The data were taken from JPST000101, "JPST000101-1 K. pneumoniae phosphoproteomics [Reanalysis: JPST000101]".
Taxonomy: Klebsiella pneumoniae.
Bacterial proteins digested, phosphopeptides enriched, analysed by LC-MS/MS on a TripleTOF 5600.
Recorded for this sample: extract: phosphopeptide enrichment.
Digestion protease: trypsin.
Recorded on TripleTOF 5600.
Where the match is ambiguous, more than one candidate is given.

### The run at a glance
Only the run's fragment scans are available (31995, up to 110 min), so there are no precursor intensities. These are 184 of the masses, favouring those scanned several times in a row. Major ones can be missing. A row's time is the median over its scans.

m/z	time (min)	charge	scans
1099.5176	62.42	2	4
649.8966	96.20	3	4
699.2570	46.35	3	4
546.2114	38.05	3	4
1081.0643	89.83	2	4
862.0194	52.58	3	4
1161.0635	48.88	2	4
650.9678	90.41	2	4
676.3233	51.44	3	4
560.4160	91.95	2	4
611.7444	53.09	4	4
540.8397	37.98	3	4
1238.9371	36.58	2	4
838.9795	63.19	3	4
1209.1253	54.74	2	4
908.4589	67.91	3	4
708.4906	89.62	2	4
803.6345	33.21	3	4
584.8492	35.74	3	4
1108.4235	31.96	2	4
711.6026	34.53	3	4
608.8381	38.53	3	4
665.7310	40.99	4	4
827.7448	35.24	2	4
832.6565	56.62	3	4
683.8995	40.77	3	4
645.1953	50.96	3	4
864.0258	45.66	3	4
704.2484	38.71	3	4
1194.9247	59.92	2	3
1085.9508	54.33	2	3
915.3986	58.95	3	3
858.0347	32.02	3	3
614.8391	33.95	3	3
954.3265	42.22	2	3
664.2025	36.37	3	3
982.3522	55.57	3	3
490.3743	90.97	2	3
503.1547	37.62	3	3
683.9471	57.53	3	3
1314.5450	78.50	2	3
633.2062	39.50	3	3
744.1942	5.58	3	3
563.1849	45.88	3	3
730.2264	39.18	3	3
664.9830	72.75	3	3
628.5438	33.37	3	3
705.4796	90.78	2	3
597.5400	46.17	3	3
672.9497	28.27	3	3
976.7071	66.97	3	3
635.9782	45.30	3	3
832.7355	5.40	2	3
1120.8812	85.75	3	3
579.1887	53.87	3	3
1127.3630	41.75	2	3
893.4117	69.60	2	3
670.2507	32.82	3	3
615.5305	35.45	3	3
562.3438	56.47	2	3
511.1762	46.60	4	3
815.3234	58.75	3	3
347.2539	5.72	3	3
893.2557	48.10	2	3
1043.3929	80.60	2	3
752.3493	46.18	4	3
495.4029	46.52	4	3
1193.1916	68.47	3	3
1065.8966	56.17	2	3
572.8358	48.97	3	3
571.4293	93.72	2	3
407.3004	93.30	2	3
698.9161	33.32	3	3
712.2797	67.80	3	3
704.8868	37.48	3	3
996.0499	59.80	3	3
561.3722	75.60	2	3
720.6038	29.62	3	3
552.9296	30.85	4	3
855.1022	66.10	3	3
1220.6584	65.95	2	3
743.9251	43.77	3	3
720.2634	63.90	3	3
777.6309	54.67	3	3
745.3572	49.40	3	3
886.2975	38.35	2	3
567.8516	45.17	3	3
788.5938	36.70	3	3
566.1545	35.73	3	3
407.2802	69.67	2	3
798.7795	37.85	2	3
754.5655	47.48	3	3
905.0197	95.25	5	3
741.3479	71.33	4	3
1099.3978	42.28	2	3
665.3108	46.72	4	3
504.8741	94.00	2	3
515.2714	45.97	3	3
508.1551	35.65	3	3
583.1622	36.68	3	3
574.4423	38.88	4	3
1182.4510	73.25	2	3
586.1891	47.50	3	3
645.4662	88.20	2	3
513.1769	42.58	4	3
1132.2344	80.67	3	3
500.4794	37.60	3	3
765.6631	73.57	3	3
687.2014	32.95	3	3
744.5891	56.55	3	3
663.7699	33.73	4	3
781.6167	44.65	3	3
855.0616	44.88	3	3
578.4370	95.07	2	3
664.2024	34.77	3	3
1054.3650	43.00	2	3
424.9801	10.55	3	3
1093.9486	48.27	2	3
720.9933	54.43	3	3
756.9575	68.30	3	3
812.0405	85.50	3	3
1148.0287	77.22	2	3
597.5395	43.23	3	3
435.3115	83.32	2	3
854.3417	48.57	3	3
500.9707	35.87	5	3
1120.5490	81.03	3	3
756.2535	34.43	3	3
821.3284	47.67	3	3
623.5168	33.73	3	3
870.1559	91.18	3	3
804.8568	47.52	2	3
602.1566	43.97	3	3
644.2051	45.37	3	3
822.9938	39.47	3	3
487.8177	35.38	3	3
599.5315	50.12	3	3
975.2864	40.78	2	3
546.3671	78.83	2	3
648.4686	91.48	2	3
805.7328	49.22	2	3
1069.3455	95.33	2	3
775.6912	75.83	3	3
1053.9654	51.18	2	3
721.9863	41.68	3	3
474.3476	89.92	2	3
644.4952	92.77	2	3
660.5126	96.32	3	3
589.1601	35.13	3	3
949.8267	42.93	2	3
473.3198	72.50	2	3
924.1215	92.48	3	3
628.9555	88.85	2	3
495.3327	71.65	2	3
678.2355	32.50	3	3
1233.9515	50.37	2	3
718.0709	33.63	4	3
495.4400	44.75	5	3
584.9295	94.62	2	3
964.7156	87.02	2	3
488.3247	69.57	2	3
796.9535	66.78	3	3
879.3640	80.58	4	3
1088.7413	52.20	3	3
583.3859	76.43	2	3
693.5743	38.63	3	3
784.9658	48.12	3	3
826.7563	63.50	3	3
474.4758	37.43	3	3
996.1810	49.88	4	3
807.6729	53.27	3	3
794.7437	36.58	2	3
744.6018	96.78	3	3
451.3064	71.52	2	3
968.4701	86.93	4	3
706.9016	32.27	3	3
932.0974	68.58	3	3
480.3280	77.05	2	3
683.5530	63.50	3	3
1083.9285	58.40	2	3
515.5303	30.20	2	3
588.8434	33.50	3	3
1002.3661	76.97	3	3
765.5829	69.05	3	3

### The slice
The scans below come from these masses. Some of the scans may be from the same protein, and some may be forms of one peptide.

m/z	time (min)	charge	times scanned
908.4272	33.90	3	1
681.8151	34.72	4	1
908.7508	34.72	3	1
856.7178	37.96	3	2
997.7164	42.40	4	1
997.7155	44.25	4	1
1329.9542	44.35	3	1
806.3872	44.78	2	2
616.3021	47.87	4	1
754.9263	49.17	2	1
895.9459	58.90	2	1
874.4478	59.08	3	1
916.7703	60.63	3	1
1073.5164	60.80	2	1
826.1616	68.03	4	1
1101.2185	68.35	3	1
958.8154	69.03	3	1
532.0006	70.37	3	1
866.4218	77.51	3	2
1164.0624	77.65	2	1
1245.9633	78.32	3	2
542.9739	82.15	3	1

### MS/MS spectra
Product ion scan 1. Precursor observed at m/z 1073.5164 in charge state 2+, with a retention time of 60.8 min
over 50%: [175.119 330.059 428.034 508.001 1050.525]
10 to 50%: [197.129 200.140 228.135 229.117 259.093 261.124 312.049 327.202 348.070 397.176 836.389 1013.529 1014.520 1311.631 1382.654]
What each peak is: y1 at 175.12; int GAV at 228.14; y7 at 836.39; y9 at 1050.53; y11 at 1311.63
Best hit: YMPSGGAVANFTLATSESWR picked at isotope +1
How sure: 0.90
From: Single-stranded DNA-binding protein 1 (ssb1, A6TGW7)

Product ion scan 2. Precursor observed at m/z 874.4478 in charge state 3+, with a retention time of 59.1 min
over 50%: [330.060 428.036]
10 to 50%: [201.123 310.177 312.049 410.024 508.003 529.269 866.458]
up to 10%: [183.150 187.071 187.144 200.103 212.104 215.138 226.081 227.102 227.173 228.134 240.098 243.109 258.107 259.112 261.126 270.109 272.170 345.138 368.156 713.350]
What each peak is: b2 at 187.07; b3-H2O at 240.10; b3 at 258.11; y2 at 310.18; b4-H2O at 368.16; b7 at 713.35; y7 at 866.46
Best hit: EGAQVDLTENQLTLATADQTLVYK
How sure: 0.60
From: Heat shock protein HslJ (hslJ, A0A923EP47), if the peptide is right

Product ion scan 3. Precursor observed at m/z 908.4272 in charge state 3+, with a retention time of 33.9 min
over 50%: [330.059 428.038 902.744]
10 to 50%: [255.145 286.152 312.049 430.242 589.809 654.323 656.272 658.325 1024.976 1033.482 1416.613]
What each peak is: y2-NH3 at 255.15; b2 at 286.15; y4 at 430.24; b10(2+) at 589.81; y6 at 658.33; precursor-NH3(3+) at 902.74; b19(2+) at 1033.48; y14 at 1416.61
Best hit: REVRPPAGWEEPGSSNNSDNNGTPR
How sure: 0.60
From: ATP-dependent zinc metalloprotease FtsH (hflB, A0A377XIQ7), if the peptide is right

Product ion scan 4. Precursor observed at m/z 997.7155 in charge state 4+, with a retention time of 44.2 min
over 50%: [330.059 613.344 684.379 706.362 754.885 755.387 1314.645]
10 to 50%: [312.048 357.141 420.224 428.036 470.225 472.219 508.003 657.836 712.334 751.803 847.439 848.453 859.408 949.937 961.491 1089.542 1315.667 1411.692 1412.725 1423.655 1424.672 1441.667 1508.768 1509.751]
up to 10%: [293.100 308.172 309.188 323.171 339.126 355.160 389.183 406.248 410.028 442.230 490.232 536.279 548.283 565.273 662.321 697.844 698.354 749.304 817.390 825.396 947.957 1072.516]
What each peak is: int PPQ at 323.17; b4-H2O at 339.13; int PGAE at 355.16; b4 at 357.14; int PQY at 389.18; int PPPQ at 420.22; a5 at 442.23; b5 at 470.23; int PQYT at 490.23; int PPPQQ at 548.28; int PPQQN at 565.27; y6 at 613.34; y12(2+) at 657.84; y7 at 684.38; y13-NH3(2+) at 697.84; y13(2+) at 706.36; y14(2+) at 754.89; y14(2+) isotope at 755.39; y8 at 847.44; y9 at 961.49; y10-NH3 at 1072.52; y10 at 1089.54; y12 at 1314.65; y13 at 1411.69; b27-NH3(2+) at 1441.67; y14 at 1508.77
Best hit: GSDPIPGAEQYGRPQAS[+79.9663]AQPQYTPPPQQNYAPQAAAR
How sure: 0.30
Other contenders: GSDPIPGAEQYGRPQASAQPQYT[+79.9663]PPPQQNYAPQAAAR (confidence 0.20); GSDPIPGAEQY[+79.9663]GRPQASAQPQYTPPPQQNYAPQAAAR (confidence 0.20); GSDPIPGAEQYGRPQASAQPQY[+79.9663]TPPPQQNYAPQAAAR (confidence 0.15)
The peaks do not settle the modification site.
From: Periplasmic ligand-binding sensor protein (NCTC204_00418, A0A377ZH76)

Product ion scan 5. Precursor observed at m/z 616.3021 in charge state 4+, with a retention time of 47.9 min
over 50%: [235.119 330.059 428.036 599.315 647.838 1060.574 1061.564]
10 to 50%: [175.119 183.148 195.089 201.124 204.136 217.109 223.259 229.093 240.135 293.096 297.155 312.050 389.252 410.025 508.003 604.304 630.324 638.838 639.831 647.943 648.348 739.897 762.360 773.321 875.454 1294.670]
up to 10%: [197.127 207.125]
What each peak is: y1 at 175.12; int HG at 195.09; int PH-CO at 207.13; int GNG at 229.09; int PH at 235.12; y3 at 389.25; y10(2+) at 599.32; y11-H2O(2+) at 638.84; y11(2+) at 647.84; y13(2+) at 739.90; y6 at 762.36; b9-H3PO4 at 773.32; y7 at 875.45; y9 at 1060.57; y11 at 1294.67
Best hit: M[+15.9949]GS[+79.9663]TGIGNGIAIPHGKLEEDTLR
How sure: 0.60
Other contenders: M[+15.9949]GST[+79.9663]GIGNGIAIPHGKLEEDTLR (confidence 0.30)
The peaks do not settle the modification site.
From: Nitrogen regulatory protein (ptsN, A6TEM3)

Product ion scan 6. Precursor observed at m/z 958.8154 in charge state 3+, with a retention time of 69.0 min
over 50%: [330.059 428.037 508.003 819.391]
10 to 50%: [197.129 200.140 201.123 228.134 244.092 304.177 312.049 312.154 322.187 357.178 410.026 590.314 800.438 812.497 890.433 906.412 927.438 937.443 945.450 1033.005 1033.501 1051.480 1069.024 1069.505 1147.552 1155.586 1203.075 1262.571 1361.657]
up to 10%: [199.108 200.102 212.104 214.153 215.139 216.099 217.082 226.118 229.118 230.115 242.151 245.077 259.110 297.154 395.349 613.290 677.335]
What each peak is: a2 at 201.12; b2 at 229.12; b3 at 357.18; y5 at 590.31; y7 at 819.39; y8 at 906.41; b10-H2O at 1069.51; y10 at 1147.55; y22(2+) at 1203.08; y11 at 1262.57; y12 at 1361.66
Best hit: IDQLSSDVQTLNAKVDQLSNDVNAMR
How sure: 0.90
From: Major outer membrane lipoprotein Lpp (lpp, A6TAE1)

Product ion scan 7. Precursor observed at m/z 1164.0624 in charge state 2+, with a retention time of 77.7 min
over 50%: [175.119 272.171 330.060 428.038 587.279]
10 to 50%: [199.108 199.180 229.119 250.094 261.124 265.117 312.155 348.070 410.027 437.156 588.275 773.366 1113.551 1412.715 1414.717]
What each peak is: y1 at 175.12; a2 at 199.18; int ID at 229.12; y5 at 587.28; y6 at 773.37; y12 at 1412.72
Best hit: LIDDGDDAVAEVLNLWPEADR picked at isotope +1
How sure: 0.90
From: Dual-action ribosomal maturation protein DarP (darP, A0A331WJI1)

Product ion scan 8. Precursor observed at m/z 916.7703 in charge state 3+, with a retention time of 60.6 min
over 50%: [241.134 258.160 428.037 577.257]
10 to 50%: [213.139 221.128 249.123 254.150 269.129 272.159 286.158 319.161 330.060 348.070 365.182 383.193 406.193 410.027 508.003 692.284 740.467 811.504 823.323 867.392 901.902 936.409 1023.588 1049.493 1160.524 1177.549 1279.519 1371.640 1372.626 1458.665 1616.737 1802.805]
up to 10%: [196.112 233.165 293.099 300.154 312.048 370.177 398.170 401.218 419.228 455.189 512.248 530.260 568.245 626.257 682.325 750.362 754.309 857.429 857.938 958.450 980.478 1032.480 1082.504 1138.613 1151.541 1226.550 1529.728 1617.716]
What each peak is: int TF-CO at 221.13; int TF at 249.12; int GLT-H2O at 254.15; a2 at 258.16; int GLT at 272.16; b2 at 286.16; int EGL at 300.15; y3 at 319.16; y4 at 406.19; int GLTF at 419.23; y6 at 577.26; y7 at 692.28; y8 at 823.32; y18(2+) at 901.90; y9 at 936.41; y19(2+) at 958.45; y10 at 1049.49; y21(2+) at 1082.50; y11-NH3 at 1160.52; y11 at 1177.55; y13 at 1371.64; y14 at 1458.67; y16 at 1616.74; y18 at 1802.81
Best hit: WVEGLTFIGESASGHQILMDGNSGDK
How sure: 0.99
From: OsmC family protein (yhfA, A6TEZ5)

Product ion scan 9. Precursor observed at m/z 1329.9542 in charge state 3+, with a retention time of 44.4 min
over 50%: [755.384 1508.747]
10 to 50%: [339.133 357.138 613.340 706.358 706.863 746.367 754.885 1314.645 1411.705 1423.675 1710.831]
What each peak is: b4-H2O at 339.13; b4 at 357.14; y6 at 613.34; y13(2+) at 706.36; y14-NH3(2+) at 746.37; y14(2+) at 754.89; y14(2+) isotope at 755.38; y12 at 1314.65; y13 at 1411.71; y14 at 1508.75; y32-H3PO4(2+) at 1710.83
Best hit: GSDPIPGAEQYGRPQAS[+79.9663]AQPQYTPPPQQNYAPQAAAR
How sure: 0.30
Other contenders: GSDPIPGAEQYGRPQASAQPQYT[+79.9663]PPPQQNYAPQAAAR (confidence 0.25)
The peaks do not settle the modification site.
From: Periplasmic ligand-binding sensor protein (NCTC204_00418, A0A377ZH76), if the peptide is right

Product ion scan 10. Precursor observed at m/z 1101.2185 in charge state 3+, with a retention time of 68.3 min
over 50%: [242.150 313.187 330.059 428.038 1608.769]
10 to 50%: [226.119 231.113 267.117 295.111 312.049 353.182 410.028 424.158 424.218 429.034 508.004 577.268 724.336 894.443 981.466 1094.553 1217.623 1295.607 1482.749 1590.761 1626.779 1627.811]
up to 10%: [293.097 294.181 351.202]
What each peak is: b2 at 242.15; b3 at 313.19; y7 at 577.27; y8 at 724.34; y10 at 894.44; y11 at 981.47; y12 at 1094.55; y26-H3PO4(2+) at 1217.62; y18-H3PO4 at 1608.77
Best hit: IQALESQVSQLQAAKPSS[+79.9663]GGFLSGLFGGGGSSR
How sure: 0.35
Other contenders: IQALESQVSQLQAAKPS[+79.9663]SGGFLSGLFGGGGSSR (confidence 0.35); IQALESQVS[+79.9663]QLQAAKPSSGGFLSGLFGGGGSSR (confidence 0.15)
The peaks do not settle the modification site.
From: Periplasmic ligand-binding sensor protein (NCTC204_00418, A0A377ZH76)

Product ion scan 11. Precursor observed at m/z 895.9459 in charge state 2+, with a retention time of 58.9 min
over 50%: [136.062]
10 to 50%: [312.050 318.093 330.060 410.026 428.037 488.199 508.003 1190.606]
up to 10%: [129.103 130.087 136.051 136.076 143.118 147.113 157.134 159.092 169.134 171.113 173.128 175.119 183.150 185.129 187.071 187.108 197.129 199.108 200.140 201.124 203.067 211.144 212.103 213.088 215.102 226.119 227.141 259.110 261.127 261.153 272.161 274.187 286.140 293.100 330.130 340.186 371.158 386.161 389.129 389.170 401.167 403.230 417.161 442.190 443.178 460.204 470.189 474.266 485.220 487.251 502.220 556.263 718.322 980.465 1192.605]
What each peak is: y1-H2O at 129.10; y1-NH3 at 130.09; y1 at 147.11; b2 at 203.07; y2 at 261.15; int DVA at 286.14; b3 at 318.09; int DDV at 330.13; int PLE at 340.19; int DDVA at 401.17; y4 at 403.23; b4 at 417.16; a5 at 460.20; b5-H2O at 470.19; y5 at 474.27; b5 at 488.20; y9 at 980.47; y11 at 1190.61
Best hit: SDDVALPLEFTEAAANK
How sure: 0.99
From: Iron-sulfur cluster insertion protein ErpA (erpA, A6T4W0)

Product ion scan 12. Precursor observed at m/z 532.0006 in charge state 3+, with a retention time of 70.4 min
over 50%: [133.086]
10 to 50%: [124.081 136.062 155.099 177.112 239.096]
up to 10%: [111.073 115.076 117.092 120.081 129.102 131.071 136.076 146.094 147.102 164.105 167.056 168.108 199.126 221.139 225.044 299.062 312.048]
What each peak is: none made
Best hit: unassigned

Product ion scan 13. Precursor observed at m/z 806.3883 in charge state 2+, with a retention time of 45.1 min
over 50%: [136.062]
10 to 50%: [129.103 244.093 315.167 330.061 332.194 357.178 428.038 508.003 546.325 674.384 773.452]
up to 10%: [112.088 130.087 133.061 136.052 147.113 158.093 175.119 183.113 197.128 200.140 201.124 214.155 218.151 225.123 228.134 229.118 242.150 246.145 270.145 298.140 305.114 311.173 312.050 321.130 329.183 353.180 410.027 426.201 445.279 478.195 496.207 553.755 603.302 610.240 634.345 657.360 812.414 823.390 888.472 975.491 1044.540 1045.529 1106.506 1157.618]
What each peak is: y1-H2O at 129.10; y1-NH3 at 130.09; y1 at 147.11; y2-H2O at 200.14; a2 at 201.12; y2 at 218.15; b2 at 229.12; y3-NH3 at 315.17; a3 at 329.18; y3 at 332.19; b3 at 357.18; y4 at 445.28; y5 at 546.33; y6-NH3 at 657.36; y6 at 674.38; y7 at 773.45; y8 at 888.47; y10-H3PO4 at 1044.54; y11-H3PO4 at 1157.62
Best hit: IDQLS[+79.9663]SDVQTLNAK
How sure: 0.80
Other contenders: IDQLSS[+79.9663]DVQTLNAK (confidence 0.20)
The peaks do not settle the modification site.
From: Major outer membrane lipoprotein Lpp (lpp, A6TAE1)

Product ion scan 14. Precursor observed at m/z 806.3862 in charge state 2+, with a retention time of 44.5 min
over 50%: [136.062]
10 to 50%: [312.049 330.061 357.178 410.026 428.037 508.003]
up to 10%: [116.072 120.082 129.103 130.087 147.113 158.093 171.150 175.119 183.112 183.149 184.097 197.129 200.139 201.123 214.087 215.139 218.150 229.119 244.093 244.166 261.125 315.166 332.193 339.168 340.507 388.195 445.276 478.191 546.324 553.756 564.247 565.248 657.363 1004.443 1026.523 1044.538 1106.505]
What each peak is: y1-H2O at 129.10; y1-NH3 at 130.09; y1 at 147.11; y2-H2O at 200.14; a2 at 201.12; y2 at 218.15; b2 at 229.12; y3-NH3 at 315.17; y3 at 332.19; b3-H2O at 339.17; b3 at 357.18; y4 at 445.28; y5 at 546.32; y6-NH3 at 657.36; y10-H3PO4 at 1044.54
Best hit: IDQLS[+79.9663]SDVQTLNAK
How sure: 0.50
Other contenders: IDQLSS[+79.9663]DVQTLNAK (confidence 0.45)
The peaks do not settle the modification site.
From: Major outer membrane lipoprotein Lpp (lpp, A6TAE1)

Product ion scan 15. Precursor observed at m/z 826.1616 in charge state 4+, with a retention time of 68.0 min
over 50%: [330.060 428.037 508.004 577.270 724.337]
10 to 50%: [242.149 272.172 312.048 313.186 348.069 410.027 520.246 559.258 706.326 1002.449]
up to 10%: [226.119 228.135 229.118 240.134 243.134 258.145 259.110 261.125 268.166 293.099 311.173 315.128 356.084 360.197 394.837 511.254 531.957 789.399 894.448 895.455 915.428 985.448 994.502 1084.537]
What each peak is: b2 at 242.15; b3 at 313.19; y6 at 520.25; y7-H2O at 559.26; y7 at 577.27; y8-H2O at 706.33; y8 at 724.34; y10 at 894.45; y10 isotope at 895.46
Best hit: IQALESQVSQLQAAKPSSGGFLS[+79.9663]GLFGGGGSSR
How sure: 0.25
Other contenders: IQALES[+79.9663]QVSQLQAAKPSSGGFLSGLFGGGGSSR (confidence 0.10); IQALESQVS[+79.9663]QLQAAKPSSGGFLSGLFGGGGSSR (confidence 0.10); IQALESQVSQLQAAKPS[+79.9663]SGGFLSGLFGGGGSSR (confidence 0.10)
The peaks do not settle the modification site.
From: Periplasmic ligand-binding sensor protein (NCTC204_00418, A0A377ZH76), if the peptide is right

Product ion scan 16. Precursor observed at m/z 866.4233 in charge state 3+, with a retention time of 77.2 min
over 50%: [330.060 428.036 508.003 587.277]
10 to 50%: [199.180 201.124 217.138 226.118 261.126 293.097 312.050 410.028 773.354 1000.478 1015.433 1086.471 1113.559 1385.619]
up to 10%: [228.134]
What each peak is: y5 at 587.28; y6 at 773.35; y8 at 1000.48; b9 at 1015.43; b10 at 1086.47; y9 at 1113.56; b13 at 1385.62
Best hit: DRLIDDGDDAVAEVLNLWPEADR
How sure: 0.90
From: Dual-action ribosomal maturation protein DarP (darP, A0A331WJI1)

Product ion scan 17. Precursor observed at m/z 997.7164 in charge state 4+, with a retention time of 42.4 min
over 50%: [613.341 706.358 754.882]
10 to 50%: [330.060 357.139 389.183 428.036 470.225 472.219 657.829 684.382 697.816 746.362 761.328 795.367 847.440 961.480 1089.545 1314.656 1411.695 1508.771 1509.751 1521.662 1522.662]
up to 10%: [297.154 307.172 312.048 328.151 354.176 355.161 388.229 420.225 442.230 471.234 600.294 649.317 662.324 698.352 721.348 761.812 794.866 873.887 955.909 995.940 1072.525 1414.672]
What each peak is: int PQA at 297.15; y6(2+) at 307.17; int QPQ at 354.18; int PGAE at 355.16; b4 at 357.14; y4 at 388.23; int PQY at 389.18; int PPPQ at 420.23; a5 at 442.23; b5 at 470.23; y6 at 613.34; y12-NH3(2+) at 649.32; y12(2+) at 657.83; int PPPQQN at 662.32; y7 at 684.38; y13(2+) at 706.36; y14-NH3(2+) at 746.36; y14(2+) at 754.88; y8 at 847.44; y9 at 961.48; b19(2+) at 995.94; y10-NH3 at 1072.53; y10 at 1089.55; y12 at 1314.66; y13 at 1411.70; y14 at 1508.77
Best hit: GSDPIPGAEQYGRPQAS[+79.9663]AQPQYTPPPQQNYAPQAAAR
How sure: 0.50
Other contenders: GSDPIPGAEQY[+79.9663]GRPQASAQPQYTPPPQQNYAPQAAAR (confidence 0.25); GSDPIPGAEQYGRPQASAQPQYT[+79.9663]PPPQQNYAPQAAAR (confidence 0.10)
The peaks do not settle the modification site.
From: Periplasmic ligand-binding sensor protein (NCTC204_00418, A0A377ZH76)

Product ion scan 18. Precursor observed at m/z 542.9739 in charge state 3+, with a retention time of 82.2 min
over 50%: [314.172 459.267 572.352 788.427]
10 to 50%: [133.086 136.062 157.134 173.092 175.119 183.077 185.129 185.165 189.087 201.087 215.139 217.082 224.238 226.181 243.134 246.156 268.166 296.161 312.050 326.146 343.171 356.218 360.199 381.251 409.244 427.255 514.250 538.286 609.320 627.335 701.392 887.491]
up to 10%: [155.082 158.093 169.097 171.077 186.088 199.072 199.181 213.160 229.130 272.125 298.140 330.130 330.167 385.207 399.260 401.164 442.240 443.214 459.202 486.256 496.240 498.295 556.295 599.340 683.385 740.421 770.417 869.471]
What each peak is: int AI-CO at 157.13; y1-NH3 at 158.09; a2 at 173.09; y1 at 175.12; b2-H2O at 183.08; int AI at 185.13; int IV-CO at 185.17; int NA at 186.09; int SE-CO at 189.09; int SE-H2O at 199.07; b2 at 201.09; int IV at 213.16; int IE-CO at 215.14; int SE at 217.08; y2-NH3 at 229.13; int IE at 243.13; y2 at 246.16; b3-H2O at 296.16; b3 at 314.17; int SEI at 330.17; y3-NH3 at 343.17; int IIE at 356.22; y3 at 360.20; a4 at 399.26; b4-H2O at 409.24; b4 at 427.26; y4-NH3 at 442.24; y4 at 459.27; b5-H2O at 538.29; b5 at 556.30; y5 at 572.35; a6 at 599.34; b6-H2O at 609.32; b6 at 627.34; y6-H2O at 683.39; y6 at 701.39; b7 at 740.42; y7-H2O at 770.42; y7 at 788.43; y8 at 887.49
Best hit: EAIIEAIVSEIVNAR
How sure: 0.99
From: TetR family transcriptional regulator (kstR2_1, A0A0J2G7W2)

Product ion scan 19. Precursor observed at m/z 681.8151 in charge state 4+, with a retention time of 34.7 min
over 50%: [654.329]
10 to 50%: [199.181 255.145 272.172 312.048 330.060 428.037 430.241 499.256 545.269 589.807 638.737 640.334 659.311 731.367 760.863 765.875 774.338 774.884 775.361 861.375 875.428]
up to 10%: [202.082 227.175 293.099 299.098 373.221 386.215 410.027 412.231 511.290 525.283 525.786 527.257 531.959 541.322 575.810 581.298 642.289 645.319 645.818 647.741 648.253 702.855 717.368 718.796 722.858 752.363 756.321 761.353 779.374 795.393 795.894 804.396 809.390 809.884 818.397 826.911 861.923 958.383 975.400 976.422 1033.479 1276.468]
What each peak is: int SN at 202.08; y2-NH3 at 255.15; y2 at 272.17; y3 at 373.22; y4-H2O at 412.23; y4 at 430.24; b9(2+) at 525.28; b9(2+) isotope at 525.79; y5-H2O at 527.26; b4 at 541.32; y5 at 545.27; b10-NH3(2+) at 581.30; b10(2+) at 589.81; y6-NH3 at 642.29; b11-H2O(2+) at 645.32; b11-NH3(2+) at 645.82; b11(2+) at 654.33; y6 at 659.31; b12(2+) at 702.86; b13-NH3(2+) at 722.86; b13(2+) at 731.37; y7-H2O at 756.32; b14-H2O(2+) at 765.88; y7 at 774.34; b14(2+) at 774.88; b15-H2O(2+) at 809.39; b15-NH3(2+) at 809.88; b15(2+) at 818.40; y8 at 861.38; b16(2+) at 875.43; y9-NH3 at 958.38; b19(2+) at 1033.48
Best hit: REVRPPAGWEEPGSSNNSDNN[+0.9840]GTPR
How sure: 0.99
From: ATP-dependent zinc metalloprotease FtsH (hflB, A0A377XIQ7)

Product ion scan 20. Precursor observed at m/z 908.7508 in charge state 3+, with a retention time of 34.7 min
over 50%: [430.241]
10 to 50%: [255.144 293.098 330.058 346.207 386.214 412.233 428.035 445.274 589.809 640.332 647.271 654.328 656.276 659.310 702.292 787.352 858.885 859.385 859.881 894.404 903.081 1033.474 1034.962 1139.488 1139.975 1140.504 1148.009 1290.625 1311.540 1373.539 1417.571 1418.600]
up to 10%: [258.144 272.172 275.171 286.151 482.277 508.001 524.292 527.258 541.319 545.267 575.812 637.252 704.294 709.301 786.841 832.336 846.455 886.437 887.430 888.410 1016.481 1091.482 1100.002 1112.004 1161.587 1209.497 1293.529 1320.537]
The same neutral mass as scan 19, at another charge and at about the same time. Recurring here: scan 19's b4, b10(2+), b11(2+), b19(2+), y2, y4, y5 and y6.
What each peak is: y2-NH3 at 255.14; y2 at 272.17; b2 at 286.15; y4-H2O at 412.23; y4 at 430.24; b4-NH3 at 524.29; y5-H2O at 527.26; b4 at 541.32; y5 at 545.27; b10(2+) at 589.81; b11(2+) at 654.33; y6 at 659.31; y14(2+) at 709.30; b8-NH3 at 846.46; precursor-NH3(3+) at 903.08; b19(2+) at 1033.47; b21-NH3(2+) at 1139.49; b21(2+) at 1148.01; b10-NH3 at 1161.59; b11-NH3 at 1290.63; y13 at 1320.54
Best hit: REVRPPAGWEEPGSSNNSDNN[+0.9840]GTPR
How sure: 0.90
From: ATP-dependent zinc metalloprotease FtsH (hflB, A0A377XIQ7)

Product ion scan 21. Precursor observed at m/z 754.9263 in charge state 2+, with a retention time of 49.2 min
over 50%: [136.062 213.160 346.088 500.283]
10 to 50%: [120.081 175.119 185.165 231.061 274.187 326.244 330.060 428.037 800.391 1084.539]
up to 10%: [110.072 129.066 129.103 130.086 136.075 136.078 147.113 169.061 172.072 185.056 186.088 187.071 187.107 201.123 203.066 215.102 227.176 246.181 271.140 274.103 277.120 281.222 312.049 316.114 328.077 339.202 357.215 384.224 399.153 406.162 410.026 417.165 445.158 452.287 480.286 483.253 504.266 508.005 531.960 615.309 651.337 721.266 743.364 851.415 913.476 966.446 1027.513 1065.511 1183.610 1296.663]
What each peak is: y1 at 175.12; a2 at 185.17; b2 at 213.16; int VGN at 271.14; y2 at 274.19; b3 at 326.24; int LVGN at 384.22; y4-NH3 at 483.25; y4 at 500.28; y5 at 615.31; y6 at 743.36; y7 at 800.39; y8 at 913.48; y9 at 1027.51; y10 at 1084.54; y11 at 1183.61
Best hit: VILVGNLGQDPEVR
How sure: 0.99
From: Single-stranded DNA-binding protein 1 (ssb1, A6TGW7)
Another precursor seems to contribute: DDDVVDAEFEEVK (2+, m/z 755.33): y1 at 147.11; b2 at 231.06; y2 at 246.18; b3 at 346.09; b4 at 445.16; y4 at 504.27; y5 at 651.34; y7 at 851.42; y8 at 966.45; y9 at 1065.51

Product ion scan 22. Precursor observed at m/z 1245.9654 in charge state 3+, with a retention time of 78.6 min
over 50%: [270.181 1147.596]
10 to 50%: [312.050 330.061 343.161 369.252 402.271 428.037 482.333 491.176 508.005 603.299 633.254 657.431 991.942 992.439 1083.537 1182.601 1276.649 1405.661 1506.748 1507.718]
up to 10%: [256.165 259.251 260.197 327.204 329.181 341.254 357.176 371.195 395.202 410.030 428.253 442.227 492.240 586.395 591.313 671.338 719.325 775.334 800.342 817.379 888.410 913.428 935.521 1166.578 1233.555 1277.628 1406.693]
What each peak is: none made
Best hit: unassigned

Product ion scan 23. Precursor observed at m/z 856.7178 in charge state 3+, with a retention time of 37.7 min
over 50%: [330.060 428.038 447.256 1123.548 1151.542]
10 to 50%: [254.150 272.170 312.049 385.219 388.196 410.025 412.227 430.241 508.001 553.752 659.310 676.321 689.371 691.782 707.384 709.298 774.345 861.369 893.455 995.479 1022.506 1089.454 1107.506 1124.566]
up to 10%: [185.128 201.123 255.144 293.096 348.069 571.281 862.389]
Compared with scan 20, this peptide measures about 156.10 Da lighter. Recurring here: that scan's y2, y4, y6 and y14(2+). Moved by the same mass: that scan's b4 to 385.22 (b3 here).
What each peak is: a2 at 201.12; y2-NH3 at 255.14; y2 at 272.17; b3 at 385.22; y4-H2O at 412.23; y4 at 430.24; y6 at 659.31; b7-H2O at 689.37; b7 at 707.38; y14(2+) at 709.30; y7 at 774.35; y8 at 861.37; b8 at 893.46; b9 at 1022.51; y10 at 1089.45; a10 at 1123.55; b10 at 1151.54
Best hit: EVRPPAGWEEPGSSNNSDNN[+0.9840]GTPR
How sure: 0.90
From: ATP-dependent zinc metalloprotease FtsH (hflB, A0A377XIQ7)

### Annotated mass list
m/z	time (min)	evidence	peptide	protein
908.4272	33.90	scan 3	REVRPPAGWEEPGSSNNSDNNGTPR (uncertain)	hflB, if the peptide is right
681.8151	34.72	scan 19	REVRPPAGWEEPGSSNNSDNN[+0.9840]GTPR	hflB
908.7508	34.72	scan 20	REVRPPAGWEEPGSSNNSDNN[+0.9840]GTPR	hflB
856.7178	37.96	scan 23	EVRPPAGWEEPGSSNNSDNN[+0.9840]GTPR	hflB
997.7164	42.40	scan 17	GSDPIPGAEQYGRPQAS[+79.9663]AQPQYTPPPQQNYAPQAAAR (site uncertain)	Periplasmic ligand-binding sensor protein (A0A377ZH76)
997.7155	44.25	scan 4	GSDPIPGAEQYGRPQAS[+79.9663]AQPQYTPPPQQNYAPQAAAR (site uncertain)	Periplasmic ligand-binding sensor protein (A0A377ZH76)
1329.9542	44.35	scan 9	GSDPIPGAEQYGRPQAS[+79.9663]AQPQYTPPPQQNYAPQAAAR (only a guess)	Periplasmic ligand-binding sensor protein (A0A377ZH76), if the peptide is right
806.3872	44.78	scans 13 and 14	IDQLS[+79.9663]SDVQTLNAK (site uncertain)	lpp
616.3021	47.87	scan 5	M[+15.9949]GS[+79.9663]TGIGNGIAIPHGKLEEDTLR (site uncertain)	ptsN
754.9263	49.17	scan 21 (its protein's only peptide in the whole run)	VILVGNLGQDPEVR	ssb1 (rests on one peptide)
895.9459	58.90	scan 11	SDDVALPLEFTEAAANK	erpA
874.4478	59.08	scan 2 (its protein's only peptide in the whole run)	EGAQVDLTENQLTLATADQTLVYK (uncertain)	hslJ, if the peptide is right (rests on one peptide)
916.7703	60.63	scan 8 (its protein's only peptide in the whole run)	WVEGLTFIGESASGHQILMDGNSGDK	yhfA (rests on one peptide)
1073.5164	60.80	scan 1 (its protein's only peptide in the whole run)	YMPSGGAVANFTLATSESWR picked at isotope +1	ssb1 (rests on one peptide)
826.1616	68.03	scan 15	IQALESQVSQLQAAKPSSGGFLS[+79.9663]GLFGGGGSSR (only a guess)	Periplasmic ligand-binding sensor protein (A0A377ZH76), if the peptide is right
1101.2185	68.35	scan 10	IQALESQVSQLQAAKPSS[+79.9663]GGFLSGLFGGGGSSR (site uncertain)	Periplasmic ligand-binding sensor protein (A0A377ZH76)
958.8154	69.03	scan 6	IDQLSSDVQTLNAKVDQLSNDVNAMR	lpp
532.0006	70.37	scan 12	no label	-
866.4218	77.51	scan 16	DRLIDDGDDAVAEVLNLWPEADR	darP
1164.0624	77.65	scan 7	LIDDGDDAVAEVLNLWPEADR picked at isotope +1	darP
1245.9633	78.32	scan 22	no label	-
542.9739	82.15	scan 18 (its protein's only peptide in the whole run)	EAIIEAIVSEIVNAR	TetR family transcriptional regulator (A0A0J2G7W2) (rests on one peptide)

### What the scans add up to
- Scans 1 and 21: 2 peptides of Single-stranded DNA-binding protein 1 (ssb1, A6TGW7). These scans cover residues 9-42 of its 174 residues.
- Scans 4, 10 and 17: 2 peptides of Periplasmic ligand-binding sensor protein (NCTC204_00418, A0A377ZH76). These scans cover residues 66-135 of its 241 residues. Scans 9 and 15 may belong here too.
- Scans 6, 13 and 14: 2 peptides of Major outer membrane lipoprotein Lpp (lpp, A6TAE1). These scans cover residues 27-52 of its 78 residues.
- Scans 7 and 16: 2 peptides of Dual-action ribosomal maturation protein DarP (darP, A0A331WJI1). These scans cover residues 123-145 of its 183 residues.
- Scans 19, 20 and 23: 2 peptides of ATP-dependent zinc metalloprotease FtsH (hflB, A0A377XIQ7). These scans cover residues 599-623 of its 647 residues. Scan 3 may belong here too.